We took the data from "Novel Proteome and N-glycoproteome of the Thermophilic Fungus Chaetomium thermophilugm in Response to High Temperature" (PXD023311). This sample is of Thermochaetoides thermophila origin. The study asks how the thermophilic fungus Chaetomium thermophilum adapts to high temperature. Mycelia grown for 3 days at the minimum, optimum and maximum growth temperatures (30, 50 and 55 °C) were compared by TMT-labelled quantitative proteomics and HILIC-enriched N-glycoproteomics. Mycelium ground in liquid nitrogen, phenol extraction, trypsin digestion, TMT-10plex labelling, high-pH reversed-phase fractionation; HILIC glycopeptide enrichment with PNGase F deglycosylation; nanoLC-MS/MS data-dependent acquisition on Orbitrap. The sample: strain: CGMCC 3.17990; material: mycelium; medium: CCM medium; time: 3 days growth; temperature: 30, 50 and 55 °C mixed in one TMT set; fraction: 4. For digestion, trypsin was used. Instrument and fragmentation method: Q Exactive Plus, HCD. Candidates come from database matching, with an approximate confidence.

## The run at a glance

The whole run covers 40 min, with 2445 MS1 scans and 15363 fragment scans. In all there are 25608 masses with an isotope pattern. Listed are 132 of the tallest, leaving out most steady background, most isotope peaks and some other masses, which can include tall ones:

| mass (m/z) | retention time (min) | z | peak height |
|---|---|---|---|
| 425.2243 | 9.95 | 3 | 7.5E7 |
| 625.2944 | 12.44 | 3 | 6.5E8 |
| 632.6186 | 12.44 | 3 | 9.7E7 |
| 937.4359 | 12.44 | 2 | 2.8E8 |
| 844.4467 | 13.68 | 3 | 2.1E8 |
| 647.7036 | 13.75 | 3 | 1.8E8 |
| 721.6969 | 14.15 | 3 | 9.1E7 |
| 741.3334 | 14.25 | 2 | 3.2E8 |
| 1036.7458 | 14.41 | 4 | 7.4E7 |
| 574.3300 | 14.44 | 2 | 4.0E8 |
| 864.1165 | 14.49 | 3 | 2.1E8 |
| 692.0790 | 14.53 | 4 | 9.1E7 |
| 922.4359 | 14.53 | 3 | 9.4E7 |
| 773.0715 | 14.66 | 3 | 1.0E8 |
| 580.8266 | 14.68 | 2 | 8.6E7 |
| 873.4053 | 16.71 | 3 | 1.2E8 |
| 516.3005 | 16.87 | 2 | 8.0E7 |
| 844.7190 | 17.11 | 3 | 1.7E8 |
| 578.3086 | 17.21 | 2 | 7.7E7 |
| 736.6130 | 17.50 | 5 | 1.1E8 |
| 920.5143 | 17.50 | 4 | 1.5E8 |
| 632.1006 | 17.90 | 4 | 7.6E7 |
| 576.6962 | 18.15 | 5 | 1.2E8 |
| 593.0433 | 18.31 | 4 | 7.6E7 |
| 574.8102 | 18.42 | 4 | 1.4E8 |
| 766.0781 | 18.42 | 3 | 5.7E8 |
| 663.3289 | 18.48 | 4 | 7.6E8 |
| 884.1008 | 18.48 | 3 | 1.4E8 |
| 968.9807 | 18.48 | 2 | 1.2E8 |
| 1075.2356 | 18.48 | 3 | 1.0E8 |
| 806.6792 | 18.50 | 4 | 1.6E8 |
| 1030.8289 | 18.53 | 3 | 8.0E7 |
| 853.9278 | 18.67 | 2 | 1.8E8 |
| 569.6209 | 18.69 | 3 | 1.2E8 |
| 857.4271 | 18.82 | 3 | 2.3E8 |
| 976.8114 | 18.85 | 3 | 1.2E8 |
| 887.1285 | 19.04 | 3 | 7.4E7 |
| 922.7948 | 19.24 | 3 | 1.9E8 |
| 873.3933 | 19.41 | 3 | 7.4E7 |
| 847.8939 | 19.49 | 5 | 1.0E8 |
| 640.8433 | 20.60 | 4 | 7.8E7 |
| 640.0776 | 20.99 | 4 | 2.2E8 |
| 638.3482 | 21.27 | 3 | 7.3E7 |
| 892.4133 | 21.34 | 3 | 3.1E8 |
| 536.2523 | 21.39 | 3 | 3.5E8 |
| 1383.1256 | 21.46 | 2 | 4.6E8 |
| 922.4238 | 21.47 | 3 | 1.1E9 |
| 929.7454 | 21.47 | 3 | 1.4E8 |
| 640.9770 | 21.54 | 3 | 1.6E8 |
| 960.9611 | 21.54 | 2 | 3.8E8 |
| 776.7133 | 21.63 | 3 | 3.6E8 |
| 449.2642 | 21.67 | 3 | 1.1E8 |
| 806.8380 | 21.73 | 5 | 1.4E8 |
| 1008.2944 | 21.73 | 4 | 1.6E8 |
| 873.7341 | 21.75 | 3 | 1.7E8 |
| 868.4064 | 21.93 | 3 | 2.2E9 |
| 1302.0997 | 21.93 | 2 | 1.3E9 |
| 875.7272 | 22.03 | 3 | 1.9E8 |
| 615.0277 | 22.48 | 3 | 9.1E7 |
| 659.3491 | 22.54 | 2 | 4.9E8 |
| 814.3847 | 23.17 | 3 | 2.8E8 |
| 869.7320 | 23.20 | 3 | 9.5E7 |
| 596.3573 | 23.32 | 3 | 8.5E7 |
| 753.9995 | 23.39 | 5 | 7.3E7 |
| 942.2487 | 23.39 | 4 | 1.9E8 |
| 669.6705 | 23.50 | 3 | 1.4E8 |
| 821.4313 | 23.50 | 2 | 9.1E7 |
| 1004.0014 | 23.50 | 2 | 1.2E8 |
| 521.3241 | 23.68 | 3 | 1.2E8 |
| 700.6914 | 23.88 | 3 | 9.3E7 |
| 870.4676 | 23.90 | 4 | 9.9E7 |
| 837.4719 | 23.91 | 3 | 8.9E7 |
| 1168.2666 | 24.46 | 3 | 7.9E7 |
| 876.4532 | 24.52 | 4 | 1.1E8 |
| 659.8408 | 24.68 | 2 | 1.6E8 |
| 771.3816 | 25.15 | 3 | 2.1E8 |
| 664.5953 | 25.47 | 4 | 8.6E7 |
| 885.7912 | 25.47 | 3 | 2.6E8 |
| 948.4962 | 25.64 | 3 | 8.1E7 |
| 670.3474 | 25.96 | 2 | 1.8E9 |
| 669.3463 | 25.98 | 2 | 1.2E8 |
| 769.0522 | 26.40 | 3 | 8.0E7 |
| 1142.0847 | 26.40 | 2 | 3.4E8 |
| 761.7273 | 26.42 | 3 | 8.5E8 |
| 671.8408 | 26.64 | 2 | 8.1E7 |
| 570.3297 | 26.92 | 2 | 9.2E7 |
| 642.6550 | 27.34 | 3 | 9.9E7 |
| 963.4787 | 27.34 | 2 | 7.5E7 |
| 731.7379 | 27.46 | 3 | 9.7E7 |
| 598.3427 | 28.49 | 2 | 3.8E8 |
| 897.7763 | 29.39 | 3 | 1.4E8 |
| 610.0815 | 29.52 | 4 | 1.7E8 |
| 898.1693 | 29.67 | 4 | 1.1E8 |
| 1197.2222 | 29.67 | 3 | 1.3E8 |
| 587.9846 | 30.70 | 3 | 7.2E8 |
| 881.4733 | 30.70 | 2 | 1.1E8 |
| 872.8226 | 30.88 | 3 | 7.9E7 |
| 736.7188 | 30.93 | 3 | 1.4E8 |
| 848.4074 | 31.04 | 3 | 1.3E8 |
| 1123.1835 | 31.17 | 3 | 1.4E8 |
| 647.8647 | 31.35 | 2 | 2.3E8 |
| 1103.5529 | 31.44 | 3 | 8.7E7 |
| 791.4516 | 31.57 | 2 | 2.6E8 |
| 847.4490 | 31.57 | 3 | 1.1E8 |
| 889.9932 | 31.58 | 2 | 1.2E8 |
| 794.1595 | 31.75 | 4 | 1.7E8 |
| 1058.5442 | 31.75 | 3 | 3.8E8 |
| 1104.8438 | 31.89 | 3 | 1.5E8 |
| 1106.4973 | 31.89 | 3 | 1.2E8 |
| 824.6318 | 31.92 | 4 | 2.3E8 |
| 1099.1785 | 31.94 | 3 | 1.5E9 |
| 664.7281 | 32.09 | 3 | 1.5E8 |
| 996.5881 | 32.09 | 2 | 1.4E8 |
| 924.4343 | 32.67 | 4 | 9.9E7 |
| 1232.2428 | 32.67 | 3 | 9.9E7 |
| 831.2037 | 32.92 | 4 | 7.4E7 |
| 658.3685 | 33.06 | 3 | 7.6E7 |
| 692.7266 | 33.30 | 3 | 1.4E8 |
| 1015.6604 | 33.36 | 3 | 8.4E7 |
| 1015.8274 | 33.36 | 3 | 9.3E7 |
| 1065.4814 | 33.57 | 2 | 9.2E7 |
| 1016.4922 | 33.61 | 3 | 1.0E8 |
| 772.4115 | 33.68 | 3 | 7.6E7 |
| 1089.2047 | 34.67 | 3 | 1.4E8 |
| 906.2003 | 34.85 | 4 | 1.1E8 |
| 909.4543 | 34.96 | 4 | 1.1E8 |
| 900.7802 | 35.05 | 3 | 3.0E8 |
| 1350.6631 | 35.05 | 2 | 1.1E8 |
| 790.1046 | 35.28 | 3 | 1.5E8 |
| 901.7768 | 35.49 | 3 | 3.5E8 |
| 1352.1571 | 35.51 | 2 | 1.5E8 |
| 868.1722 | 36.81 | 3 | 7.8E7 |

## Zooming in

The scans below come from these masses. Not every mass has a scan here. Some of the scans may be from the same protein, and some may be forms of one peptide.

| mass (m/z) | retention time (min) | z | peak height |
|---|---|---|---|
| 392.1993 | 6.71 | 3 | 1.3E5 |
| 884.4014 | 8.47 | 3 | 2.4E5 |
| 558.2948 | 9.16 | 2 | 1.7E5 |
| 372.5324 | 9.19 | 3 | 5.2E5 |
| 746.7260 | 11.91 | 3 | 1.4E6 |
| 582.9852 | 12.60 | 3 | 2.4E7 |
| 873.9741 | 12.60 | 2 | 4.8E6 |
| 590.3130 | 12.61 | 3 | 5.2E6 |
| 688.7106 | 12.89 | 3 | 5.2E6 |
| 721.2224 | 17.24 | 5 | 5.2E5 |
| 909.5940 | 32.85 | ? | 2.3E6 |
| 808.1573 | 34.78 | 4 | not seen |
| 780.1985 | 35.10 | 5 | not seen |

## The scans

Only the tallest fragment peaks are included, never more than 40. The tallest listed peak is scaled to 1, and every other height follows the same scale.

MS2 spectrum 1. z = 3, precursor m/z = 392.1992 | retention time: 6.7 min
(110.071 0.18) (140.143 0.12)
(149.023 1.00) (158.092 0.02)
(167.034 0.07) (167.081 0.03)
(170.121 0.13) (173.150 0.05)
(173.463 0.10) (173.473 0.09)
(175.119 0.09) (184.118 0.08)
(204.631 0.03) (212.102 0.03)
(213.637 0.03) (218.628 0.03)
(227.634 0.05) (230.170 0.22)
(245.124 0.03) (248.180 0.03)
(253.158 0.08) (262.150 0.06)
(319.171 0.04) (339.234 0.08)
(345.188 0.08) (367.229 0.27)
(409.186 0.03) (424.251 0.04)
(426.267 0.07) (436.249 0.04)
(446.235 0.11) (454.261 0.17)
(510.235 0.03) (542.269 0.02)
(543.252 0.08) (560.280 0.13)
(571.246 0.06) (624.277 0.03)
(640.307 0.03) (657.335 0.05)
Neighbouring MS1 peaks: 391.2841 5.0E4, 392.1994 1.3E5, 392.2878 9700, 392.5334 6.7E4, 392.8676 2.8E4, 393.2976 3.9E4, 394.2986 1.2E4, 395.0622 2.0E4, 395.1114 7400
Annotation: 175.119 (y(1) +R), 262.150 (y(2) +S), 409.186 (y(3) +M(ox)), 510.235 (y(4) +T), 624.277 (y(5) +N), 367.229 (b(1) +(tmt)-H), 184.118 (b(1) 2+), 454.261 (b(2) +S), 227.634 (b(2) 2+), 158.092 (y(1)-NH3), 245.124 (y(2)-NH3), 345.188 (y(3)-CH4SO), 446.235 (y(4)-CH4SO), 560.280 (y(5)-CH4SO), 657.335 (y(6)-CH4SO), 436.249 (b(2)-H2O), 218.628 (b(2)-H2O 2+), 339.234 (a(1)), 426.267 (a(2)), 110.071 (immonium H), 230.170 (intact tag)
Interpretation: (tmt)-HSPNTM(ox)SR, probability 99%
From: 2-methylcitrate dehydratase-like protein (CTHT_0013170, G0S1D1, Chaetomium thermophilum)

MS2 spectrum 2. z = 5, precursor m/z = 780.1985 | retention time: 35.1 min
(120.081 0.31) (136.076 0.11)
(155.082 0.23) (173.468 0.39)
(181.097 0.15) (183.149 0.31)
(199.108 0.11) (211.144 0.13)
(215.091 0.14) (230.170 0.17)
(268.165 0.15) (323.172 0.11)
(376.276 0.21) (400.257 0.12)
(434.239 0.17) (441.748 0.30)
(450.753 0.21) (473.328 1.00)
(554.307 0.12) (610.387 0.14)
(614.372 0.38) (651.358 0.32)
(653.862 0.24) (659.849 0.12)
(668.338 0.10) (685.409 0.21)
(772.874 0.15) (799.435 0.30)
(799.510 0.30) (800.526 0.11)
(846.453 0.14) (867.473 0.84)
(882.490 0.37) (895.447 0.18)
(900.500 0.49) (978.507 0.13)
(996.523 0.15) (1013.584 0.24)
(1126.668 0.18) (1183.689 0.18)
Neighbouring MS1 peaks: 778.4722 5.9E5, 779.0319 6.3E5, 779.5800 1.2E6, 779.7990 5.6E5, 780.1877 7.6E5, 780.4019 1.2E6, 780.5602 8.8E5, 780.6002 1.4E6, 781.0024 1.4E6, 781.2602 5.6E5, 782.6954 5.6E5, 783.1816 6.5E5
Annotation: 376.276 (y(1) +K(tmt)), 473.328 (y(2) +P), 610.387 (y(3) +H), 867.473 (y(5) +PC(cam)), 434.239 (y(5) 2+), 653.862 (y(9) 2+), 614.372 (b(4)), 685.409 (b(5) +A), 900.500 (b(7) +NT), 1013.584 (b(8) +I), 1126.668 (b(9) +L), 1183.689 (b(10) +G), 978.507 (y(6)-NH3), 882.490 (b(7)-H2O), 155.082 (int. GP), 181.097 (int. PT-H2O), 183.149 (int. PI-CO), 199.108 (int. PT), 211.144 (int. PI), 268.165 (int. LGP), 120.081 (immonium F), 230.170 (intact tag)
Interpretation: (tmt)-VGIDANTILGPIMAFDPN(deam)ASC(cam)NSPTLQPC(cam)HPK(tmt) with an M+2 precursor, probability 35%; or (tmt)-VGIDANTILGPIMAFDPNASC(cam)N(deam)SPTLQPC(cam)HPK(tmt) with an M+2 precursor, probability 30%; or (tmt)-VGIDANTILGPIMAFDPNASC(cam)NSPTLQPC(cam)HPK(tmt) with an M+3 precursor, probability 20%; or anything else, probability 15%
From: Glucoamylase (CTHT_0020730, G0S3E5, Chaetomium thermophilum)

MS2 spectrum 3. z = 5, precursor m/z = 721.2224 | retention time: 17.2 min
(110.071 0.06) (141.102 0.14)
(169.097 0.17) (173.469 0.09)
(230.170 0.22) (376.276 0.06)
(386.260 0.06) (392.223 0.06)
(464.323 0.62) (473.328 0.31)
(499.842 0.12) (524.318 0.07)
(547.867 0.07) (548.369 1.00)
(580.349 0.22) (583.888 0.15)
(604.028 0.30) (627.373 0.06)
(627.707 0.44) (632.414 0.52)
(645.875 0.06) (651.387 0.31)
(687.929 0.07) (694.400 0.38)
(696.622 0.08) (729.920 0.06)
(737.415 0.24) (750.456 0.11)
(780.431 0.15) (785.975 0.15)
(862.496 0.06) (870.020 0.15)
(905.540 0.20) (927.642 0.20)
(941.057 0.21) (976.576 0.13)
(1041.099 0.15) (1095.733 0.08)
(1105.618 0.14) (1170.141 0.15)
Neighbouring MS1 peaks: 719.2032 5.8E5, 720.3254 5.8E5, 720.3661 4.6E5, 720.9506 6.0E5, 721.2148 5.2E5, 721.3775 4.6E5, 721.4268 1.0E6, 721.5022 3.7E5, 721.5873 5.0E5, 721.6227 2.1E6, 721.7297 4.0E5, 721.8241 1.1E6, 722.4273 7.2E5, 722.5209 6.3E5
Annotation: 376.276 (y(1) +K(tmt)), 473.328 (y(2) +P), 927.642 (y(4) +PK(tmt)), 464.323 (y(4) 2+), 499.842 (y(5) 2+ +A), 1095.733 (y(6) +P), 548.369 (y(6) 2+), 583.888 (y(7) 2+ +A), 632.414 (y(8) 2+ +P), 750.456 (b(7) 2+), 785.975 (b(8) 2+ +A), 524.318 (b(8) 3+), 870.020 (b(10) 2+ +PA), 580.349 (b(10) 3+), 905.540 (b(11) 2+ +A), 604.028 (b(11) 3+), 941.057 (b(12) 2+ +A), 627.707 (b(12) 3+), 976.576 (b(13) 2+ +A), 651.387 (b(13) 3+), 1041.099 (b(14) 2+ +E), 694.400 (b(14) 3+), 1105.618 (b(15) 2+ +E), 737.415 (b(15) 3+), 1170.141 (b(16) 2+ +E), 780.431 (b(16) 3+), 687.929 (y(9)-H2O 2+), 141.102 (int. AP-CO), 169.097 (int. AP), 230.170 (intact tag)
Interpretation: (tmt)-EAPK(tmt)K(tmt)EEAPAAAAEEEPAPAPK(tmt)PK(tmt), probability 99%
From: Elongation factor 1-gamma-like protein (CTHT_0067860, G0SGX0, Chaetomium thermophilum)

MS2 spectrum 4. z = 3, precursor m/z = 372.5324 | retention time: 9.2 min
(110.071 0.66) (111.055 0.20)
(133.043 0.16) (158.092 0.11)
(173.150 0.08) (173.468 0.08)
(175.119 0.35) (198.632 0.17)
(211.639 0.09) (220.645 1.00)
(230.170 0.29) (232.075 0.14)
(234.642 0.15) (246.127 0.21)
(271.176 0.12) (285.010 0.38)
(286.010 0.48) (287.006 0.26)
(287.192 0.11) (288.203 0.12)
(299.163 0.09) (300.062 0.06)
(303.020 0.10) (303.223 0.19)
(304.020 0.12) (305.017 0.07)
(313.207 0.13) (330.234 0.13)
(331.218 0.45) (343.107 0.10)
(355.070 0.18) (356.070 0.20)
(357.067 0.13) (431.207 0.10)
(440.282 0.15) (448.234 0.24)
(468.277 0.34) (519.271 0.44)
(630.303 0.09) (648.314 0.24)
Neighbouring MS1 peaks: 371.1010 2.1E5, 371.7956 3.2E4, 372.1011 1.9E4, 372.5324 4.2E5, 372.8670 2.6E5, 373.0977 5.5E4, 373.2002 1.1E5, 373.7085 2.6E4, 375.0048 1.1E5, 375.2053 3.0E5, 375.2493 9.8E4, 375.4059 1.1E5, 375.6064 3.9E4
Annotation: 175.119 (y(1) +R), 288.203 (y(2) +I), 448.234 (y(3) +C(cam)), 519.271 (y(4) +A), 648.314 (y(5) +E), 331.218 (b(1) +(tmt)-T), 468.277 (b(2) +H), 234.642 (b(2) 2+), 299.163 (b(3) 2+ +E), 158.092 (y(1)-NH3), 271.176 (y(2)-NH3), 431.207 (y(3)-NH3), 630.303 (y(5)-H2O), 303.223 (a(1)), 440.282 (a(2)), 232.075 (int. AC(cam)), 110.071 (immonium H), 133.043 (immonium C(cam)), 230.170 (intact tag)
Interpretation: (tmt)-THEAC(cam)IR, probability 99%
From: 2-methylcitrate dehydratase-like protein (CTHT_0013170, G0S1D1, Chaetomium thermophilum)

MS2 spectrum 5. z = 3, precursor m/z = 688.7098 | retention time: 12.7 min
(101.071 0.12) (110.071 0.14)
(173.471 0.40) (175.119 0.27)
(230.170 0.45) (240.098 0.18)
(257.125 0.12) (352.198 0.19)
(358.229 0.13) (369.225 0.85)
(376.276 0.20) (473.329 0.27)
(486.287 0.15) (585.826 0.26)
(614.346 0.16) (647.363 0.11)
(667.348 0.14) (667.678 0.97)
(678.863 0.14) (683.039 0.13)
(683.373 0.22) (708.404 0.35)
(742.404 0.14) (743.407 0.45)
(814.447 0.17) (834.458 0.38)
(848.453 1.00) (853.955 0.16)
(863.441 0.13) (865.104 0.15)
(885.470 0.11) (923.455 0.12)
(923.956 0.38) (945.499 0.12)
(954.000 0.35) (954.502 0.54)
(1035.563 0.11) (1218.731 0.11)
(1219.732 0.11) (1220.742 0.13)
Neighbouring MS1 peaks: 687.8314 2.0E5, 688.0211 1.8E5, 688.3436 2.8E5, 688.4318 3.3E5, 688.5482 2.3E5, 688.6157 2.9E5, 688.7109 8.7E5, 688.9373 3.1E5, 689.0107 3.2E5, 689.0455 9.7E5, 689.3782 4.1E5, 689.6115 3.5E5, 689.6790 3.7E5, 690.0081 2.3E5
Annotation: 175.119 (y(1) +R), 369.225 (y(3) +PP), 708.404 (y(6) +PIE), 853.955 (y(15) 2+), 358.229 (b(1) +(tmt)-Q), 486.287 (b(2) +Q), 614.346 (b(3) +Q), 742.404 (b(4) +Q), 678.863 (b(10) 2+), 848.453 (b(13) 2+ +PIE), 945.499 (b(15) 2+ +PP), 352.198 (y(3)-NH3), 1035.563 (y(9)-NH3), 683.039 (precursor-NH3 3+), 101.071 (immonium Q), 230.170 (intact tag), 683.373 (precursor-NH3 3+ M+1)
Interpretation: (tmt)-QQQQAQASTRPIEPPR, probability 90%
From: U1-type domain-containing protein (CTHT_0064280, G0SEM5, Chaetomium thermophilum)

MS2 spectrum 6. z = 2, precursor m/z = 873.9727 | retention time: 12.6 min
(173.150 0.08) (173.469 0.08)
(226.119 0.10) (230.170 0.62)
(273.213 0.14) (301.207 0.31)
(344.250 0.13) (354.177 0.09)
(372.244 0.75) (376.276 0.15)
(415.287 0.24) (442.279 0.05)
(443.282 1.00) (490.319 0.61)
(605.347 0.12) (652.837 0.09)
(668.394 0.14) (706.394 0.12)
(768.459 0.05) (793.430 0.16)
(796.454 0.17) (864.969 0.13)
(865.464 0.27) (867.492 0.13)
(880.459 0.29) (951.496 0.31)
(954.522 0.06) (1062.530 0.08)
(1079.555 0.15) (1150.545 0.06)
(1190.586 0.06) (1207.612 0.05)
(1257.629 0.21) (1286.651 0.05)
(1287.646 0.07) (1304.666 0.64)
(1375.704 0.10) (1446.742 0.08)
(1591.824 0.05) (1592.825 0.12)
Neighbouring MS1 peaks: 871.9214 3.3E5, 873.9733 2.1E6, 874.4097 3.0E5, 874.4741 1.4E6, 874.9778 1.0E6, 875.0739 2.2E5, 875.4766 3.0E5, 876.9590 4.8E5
Annotation: 376.276 (y(1) +K(tmt)), 490.319 (y(2) +N), 605.347 (y(3) +D), 706.394 (y(4) +T), 793.430 (y(5) +S), 880.459 (y(6) +S), 951.496 (y(7) +A), 1079.555 (y(8) +Q), 1207.612 (y(9) +Q), 1304.666 (y(10) +P), 652.837 (y(10) 2+), 1375.704 (y(11) +A), 1446.742 (y(12) +A), 301.207 (b(1) +(tmt)-A), 372.244 (b(2) +A), 443.282 (b(3) +A), 668.394 (b(5) +PQ), 796.454 (b(6) +Q), 867.492 (b(7) +A), 954.522 (b(8) +S), 1257.629 (b(11) +STD), 1062.530 (y(8)-NH3), 1190.586 (y(9)-NH3), 1286.651 (y(10)-H2O), 1287.646 (y(10)-NH3), 273.213 (a(1)), 344.250 (a(2)), 415.287 (a(3)), 768.459 (a(6)), 864.969 (precursor-H2O 2+), 865.464 (precursor-NH3 2+), 226.119 (int. PQ), 354.177 (int. PQQ), 230.170 (intact tag)
Interpretation: (tmt)-AAAPQQASSTDNK(tmt), probability 99%
From: Septin-like protein (CTHT_0032480, G0S572, Chaetomium thermophilum)

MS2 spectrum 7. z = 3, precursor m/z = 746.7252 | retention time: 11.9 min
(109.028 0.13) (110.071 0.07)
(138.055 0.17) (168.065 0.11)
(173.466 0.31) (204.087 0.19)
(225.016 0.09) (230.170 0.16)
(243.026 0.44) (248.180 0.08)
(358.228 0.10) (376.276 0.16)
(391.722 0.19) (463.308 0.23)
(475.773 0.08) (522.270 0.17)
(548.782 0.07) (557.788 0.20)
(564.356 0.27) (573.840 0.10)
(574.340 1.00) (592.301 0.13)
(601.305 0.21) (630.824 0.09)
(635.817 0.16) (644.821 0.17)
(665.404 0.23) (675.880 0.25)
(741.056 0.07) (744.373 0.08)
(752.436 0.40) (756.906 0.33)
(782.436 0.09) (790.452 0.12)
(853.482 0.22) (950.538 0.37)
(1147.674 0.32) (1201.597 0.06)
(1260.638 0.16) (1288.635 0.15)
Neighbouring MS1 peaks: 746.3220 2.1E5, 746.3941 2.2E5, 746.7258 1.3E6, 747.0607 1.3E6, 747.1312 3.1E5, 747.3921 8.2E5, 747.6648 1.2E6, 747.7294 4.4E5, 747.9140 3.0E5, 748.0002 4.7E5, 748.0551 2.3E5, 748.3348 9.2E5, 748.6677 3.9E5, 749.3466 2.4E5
Annotation: 376.276 (y(1) +K(tmt)), 463.308 (y(2) +S), 564.356 (y(3) +T), 665.404 (y(4) +T), 752.436 (y(5) +S), 853.482 (y(6) +T), 950.538 (y(7) +P), 475.773 (y(7) 2+), 782.436 (b(5)), 391.722 (b(5) 2+), 522.270 (b(8) 2+ +SSS), 557.788 (b(9) 2+ +A), 1201.597 (b(10) +S), 601.305 (b(10) 2+), 1288.635 (b(11) +S), 644.821 (b(11) 2+), 548.782 (b(9)-H2O 2+), 592.301 (b(10)-H2O 2+), 635.817 (b(11)-H2O 2+), 1260.638 (a(11)), 741.056 (precursor-NH3 3+), 230.170 (intact tag)
Interpretation: (tmt)-RPSPDSSSASSPTSTTSK(tmt), probability 99%
From: Finger protein AZF1-like protein (CTHT_0062020, G0SE10, Chaetomium thermophilum)

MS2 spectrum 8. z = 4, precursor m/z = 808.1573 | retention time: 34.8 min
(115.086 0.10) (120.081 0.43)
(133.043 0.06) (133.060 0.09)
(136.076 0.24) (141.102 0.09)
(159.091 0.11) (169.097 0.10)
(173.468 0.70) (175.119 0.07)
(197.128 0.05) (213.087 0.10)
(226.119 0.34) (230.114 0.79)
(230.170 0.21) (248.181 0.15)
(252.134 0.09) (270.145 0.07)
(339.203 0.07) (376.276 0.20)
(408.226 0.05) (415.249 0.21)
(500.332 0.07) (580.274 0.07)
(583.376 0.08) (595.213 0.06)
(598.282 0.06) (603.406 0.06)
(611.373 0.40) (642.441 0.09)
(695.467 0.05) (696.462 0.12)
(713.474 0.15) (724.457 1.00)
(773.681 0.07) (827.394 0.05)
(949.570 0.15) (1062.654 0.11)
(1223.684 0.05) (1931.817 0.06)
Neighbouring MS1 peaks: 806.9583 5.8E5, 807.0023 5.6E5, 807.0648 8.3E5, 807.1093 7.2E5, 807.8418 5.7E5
Annotation: 133.060 (y(1) +N), 230.114 (y(2) +P), 827.394 (y(9)), 415.249 (b(2) +(tmt)-NA), 611.373 (b(4) +PV), 724.457 (b(5) +L), 949.570 (b(7) +PQ), 1062.654 (b(8) +I), 213.087 (y(2)-NH3), 583.376 (a(4)), 696.462 (a(5)), 141.102 (int. AP-CO), 169.097 (int. AP), 197.128 (int. PV), 226.119 (int. PQ), 252.134 (int. PAT-H2O), 270.145 (int. PAT), 339.203 (int. LPQ), 120.081 (immonium F), 133.043 (immonium C(cam)), 230.170 (intact tag)
Interpretation: (tmt)-NAPVLPQIC(cam)TPSDGSFIGTFAPATEAGAPN, probability 90%
From: Glucoamylase (CTHT_0020730, G0S3E5, Chaetomium thermophilum)

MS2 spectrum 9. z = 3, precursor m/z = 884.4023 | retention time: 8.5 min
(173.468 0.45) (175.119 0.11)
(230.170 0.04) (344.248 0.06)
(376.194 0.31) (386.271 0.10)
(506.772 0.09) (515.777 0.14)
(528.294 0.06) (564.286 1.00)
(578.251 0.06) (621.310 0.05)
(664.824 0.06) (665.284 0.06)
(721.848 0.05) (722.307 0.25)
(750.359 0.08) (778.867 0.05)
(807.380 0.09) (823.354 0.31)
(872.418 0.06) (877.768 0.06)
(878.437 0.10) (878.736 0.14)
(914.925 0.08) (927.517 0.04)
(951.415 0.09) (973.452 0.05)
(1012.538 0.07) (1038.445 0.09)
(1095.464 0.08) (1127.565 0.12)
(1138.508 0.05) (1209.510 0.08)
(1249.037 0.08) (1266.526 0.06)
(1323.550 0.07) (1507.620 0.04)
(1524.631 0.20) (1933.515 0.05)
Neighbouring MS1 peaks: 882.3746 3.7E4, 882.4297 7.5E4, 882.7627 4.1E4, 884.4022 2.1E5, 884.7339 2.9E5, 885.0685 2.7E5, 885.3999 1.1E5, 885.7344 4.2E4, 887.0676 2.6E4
Annotation: 175.119 (y(1) +R), 376.194 (y(3) +SN), 578.251 (y(5) +SD), 665.284 (y(6) +S), 722.307 (y(7) +G), 823.354 (y(8) +T), 951.415 (y(9) +Q), 1038.445 (y(10) +S), 1095.464 (y(11) +G), 1209.510 (y(13) +GG), 1266.526 (y(14) +G), 1323.550 (y(15) +G), 1524.631 (y(18) +GGS), 386.271 (b(1) +(tmt)-R), 515.777 (b(9) 2+), 1127.565 (b(10) +N(-nh3)), 564.286 (b(10) 2+), 621.310 (b(12) 2+ +GG), 664.824 (b(13) 2+ +S), 721.848 (b(15) 2+ +GG), 750.359 (b(16) 2+ +G), 778.867 (b(17) 2+ +G), 807.380 (b(18) 2+ +G), 914.925 (b(20) 2+ +SQ), 1138.508 (b(25) 2+), 1012.538 (b(9)-H2O), 506.772 (b(9)-H2O 2+), 230.170 (intact tag)
Interpretation: (tmt)-RPSSSAGTGN(-nh3)GGSGGGGGSQTGSSDSNR, probability 75%; or anything else, probability 25%
From: Peptidase A1 domain-containing protein (CTHT_0021410, G0S3I8, Chaetomium thermophilum), if the peptide is right

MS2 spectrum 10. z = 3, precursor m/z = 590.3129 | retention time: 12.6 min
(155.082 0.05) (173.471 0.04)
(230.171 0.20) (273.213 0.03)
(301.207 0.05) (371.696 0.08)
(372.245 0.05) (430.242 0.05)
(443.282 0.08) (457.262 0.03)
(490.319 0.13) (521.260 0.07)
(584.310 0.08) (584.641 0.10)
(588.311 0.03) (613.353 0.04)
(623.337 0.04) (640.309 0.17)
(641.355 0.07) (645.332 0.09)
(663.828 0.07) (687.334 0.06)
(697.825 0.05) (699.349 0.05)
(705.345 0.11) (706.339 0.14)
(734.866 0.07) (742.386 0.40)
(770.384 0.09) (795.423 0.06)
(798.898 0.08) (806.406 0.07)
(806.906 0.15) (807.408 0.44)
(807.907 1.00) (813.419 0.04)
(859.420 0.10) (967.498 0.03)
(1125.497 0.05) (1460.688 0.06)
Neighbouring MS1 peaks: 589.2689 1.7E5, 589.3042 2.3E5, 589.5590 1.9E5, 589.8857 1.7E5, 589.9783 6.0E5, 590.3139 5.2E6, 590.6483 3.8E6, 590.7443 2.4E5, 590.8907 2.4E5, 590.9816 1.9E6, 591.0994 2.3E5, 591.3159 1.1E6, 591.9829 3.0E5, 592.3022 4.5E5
Annotation: 490.319 (y(2) +NK(tmt)), 663.828 (y(10) 2+), 699.349 (y(11) 2+ +A), 734.866 (y(12) 2+ +A), 301.207 (b(1) +(tmt)-A), 372.245 (b(2) +A), 443.282 (b(3) +A), 273.213 (a(1)), 584.310 (precursor-H2O 3+), 584.641 (precursor-NH3 3+), 230.171 (intact tag)
Interpretation: (tmt)-AAAPQQASSTDNK(tmt), carrying a sodium ion in place of a proton (+21.982 Da) at an undetermined site, probability 40%; or anything else, probability 60%
From: Septin-like protein (CTHT_0032480, G0S572, Chaetomium thermophilum), if the peptide is right

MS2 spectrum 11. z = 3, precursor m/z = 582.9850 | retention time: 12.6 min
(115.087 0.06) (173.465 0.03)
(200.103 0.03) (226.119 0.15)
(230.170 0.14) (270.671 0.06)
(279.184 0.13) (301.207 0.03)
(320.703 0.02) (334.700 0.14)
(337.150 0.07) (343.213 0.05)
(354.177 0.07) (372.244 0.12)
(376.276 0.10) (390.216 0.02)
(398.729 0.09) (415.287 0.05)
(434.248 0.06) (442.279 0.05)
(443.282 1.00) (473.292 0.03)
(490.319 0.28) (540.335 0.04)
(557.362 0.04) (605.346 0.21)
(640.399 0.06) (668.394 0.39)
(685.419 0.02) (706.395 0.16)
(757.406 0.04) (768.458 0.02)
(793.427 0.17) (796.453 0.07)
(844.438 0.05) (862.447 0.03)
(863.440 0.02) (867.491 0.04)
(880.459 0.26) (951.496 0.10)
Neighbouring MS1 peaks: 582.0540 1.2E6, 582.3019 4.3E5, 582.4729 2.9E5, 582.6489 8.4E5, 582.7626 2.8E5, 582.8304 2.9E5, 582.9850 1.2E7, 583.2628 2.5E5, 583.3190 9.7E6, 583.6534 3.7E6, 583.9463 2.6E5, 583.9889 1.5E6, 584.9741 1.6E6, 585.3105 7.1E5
The same neutral mass as scan 6, in a different charge state and at about the same time. The peaks in common include scan 6's b(7), y(1), y(2), y(3), y(4), y(5), y(6) and y(7).
Annotation: 376.276 (y(1) +K(tmt)), 490.319 (y(2) +N), 605.346 (y(3) +D), 706.395 (y(4) +T), 793.427 (y(5) +S), 880.459 (y(6) +S), 951.496 (y(7) +A), 301.207 (b(1) +(tmt)-A), 372.244 (b(2) +A), 443.282 (b(3) +A), 540.335 (b(4) +P), 668.394 (b(5) +Q), 796.453 (b(6) +Q), 867.491 (b(7) +A), 473.292 (y(2)-NH3), 862.447 (y(6)-H2O), 863.440 (y(6)-NH3), 415.287 (a(3)), 640.399 (a(5)), 768.458 (a(6)), 200.103 (int. QA), 226.119 (int. PQ), 354.177 (int. PQQ), 230.170 (intact tag)
Interpretation: (tmt)-AAAPQQASSTDNK(tmt), probability 99%
From: Septin-like protein (CTHT_0032480, G0S572, Chaetomium thermophilum)

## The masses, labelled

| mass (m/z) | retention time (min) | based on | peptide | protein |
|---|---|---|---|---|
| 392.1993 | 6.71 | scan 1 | (tmt)-HSPNTM(ox)SR | 2-methylcitrate dehydratase-like protein (G0S1D1) |
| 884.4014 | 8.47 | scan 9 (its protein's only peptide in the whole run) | (tmt)-RPSSSAGTGN(-nh3)GGSGGGGGSQTGSSDSNR (uncertain) | Peptidase A1 domain-containing protein (G0S3I8), if the peptide is right (rests on one peptide) |
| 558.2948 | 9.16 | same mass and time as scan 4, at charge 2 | (tmt)-THEAC(cam)IR | 2-methylcitrate dehydratase-like protein (G0S1D1) |
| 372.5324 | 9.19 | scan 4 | (tmt)-THEAC(cam)IR | 2-methylcitrate dehydratase-like protein (G0S1D1) |
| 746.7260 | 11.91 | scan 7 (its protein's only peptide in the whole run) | (tmt)-RPSPDSSSASSPTSTTSK(tmt) | Finger protein AZF1-like protein (G0SE10) (rests on one peptide) |
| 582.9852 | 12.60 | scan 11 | (tmt)-AAAPQQASSTDNK(tmt) | Septin-like protein (G0S572) |
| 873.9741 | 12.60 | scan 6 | (tmt)-AAAPQQASSTDNK(tmt) | Septin-like protein (G0S572) |
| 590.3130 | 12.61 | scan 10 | (tmt)-AAAPQQASSTDNK(tmt) with a sodium ion in place of a proton (+21.982 Da); the site is not settled (only a guess) | Septin-like protein (G0S572), if the peptide is right |
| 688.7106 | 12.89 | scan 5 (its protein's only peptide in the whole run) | (tmt)-QQQQAQASTRPIEPPR | U1-type domain-containing protein (G0SEM5) (rests on one peptide) |
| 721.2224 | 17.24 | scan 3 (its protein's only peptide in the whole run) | (tmt)-EAPK(tmt)K(tmt)EEAPAAAAEEEPAPAPK(tmt)PK(tmt) | Elongation factor 1-gamma-like protein (G0SGX0) (rests on one peptide) |
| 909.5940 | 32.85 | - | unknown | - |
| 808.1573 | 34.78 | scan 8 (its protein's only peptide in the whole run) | (tmt)-NAPVLPQIC(cam)TPSDGSFIGTFAPATEAGAPN | Glucoamylase (G0S3E5) (rests on one peptide) |
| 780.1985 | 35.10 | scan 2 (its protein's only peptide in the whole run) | (tmt)-VGIDANTILGPIMAFDPN(deam)ASC(cam)NSPTLQPC(cam)HPK(tmt) with an M+2 precursor (uncertain) | Glucoamylase (G0S3E5) (rests on one peptide) |

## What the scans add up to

- Scans 1 and 4: 2 peptides of 2-methylcitrate dehydratase-like protein (CTHT_0013170, G0S1D1, Chaetomium thermophilum). These scans cover residues 286-293 and 397-403 of its 566 residues.
- Scans 2 and 8: 2 peptides of Glucoamylase (CTHT_0020730, G0S3E5, Chaetomium thermophilum). These scans cover residues 306-337 and 508-537 of its 663 residues.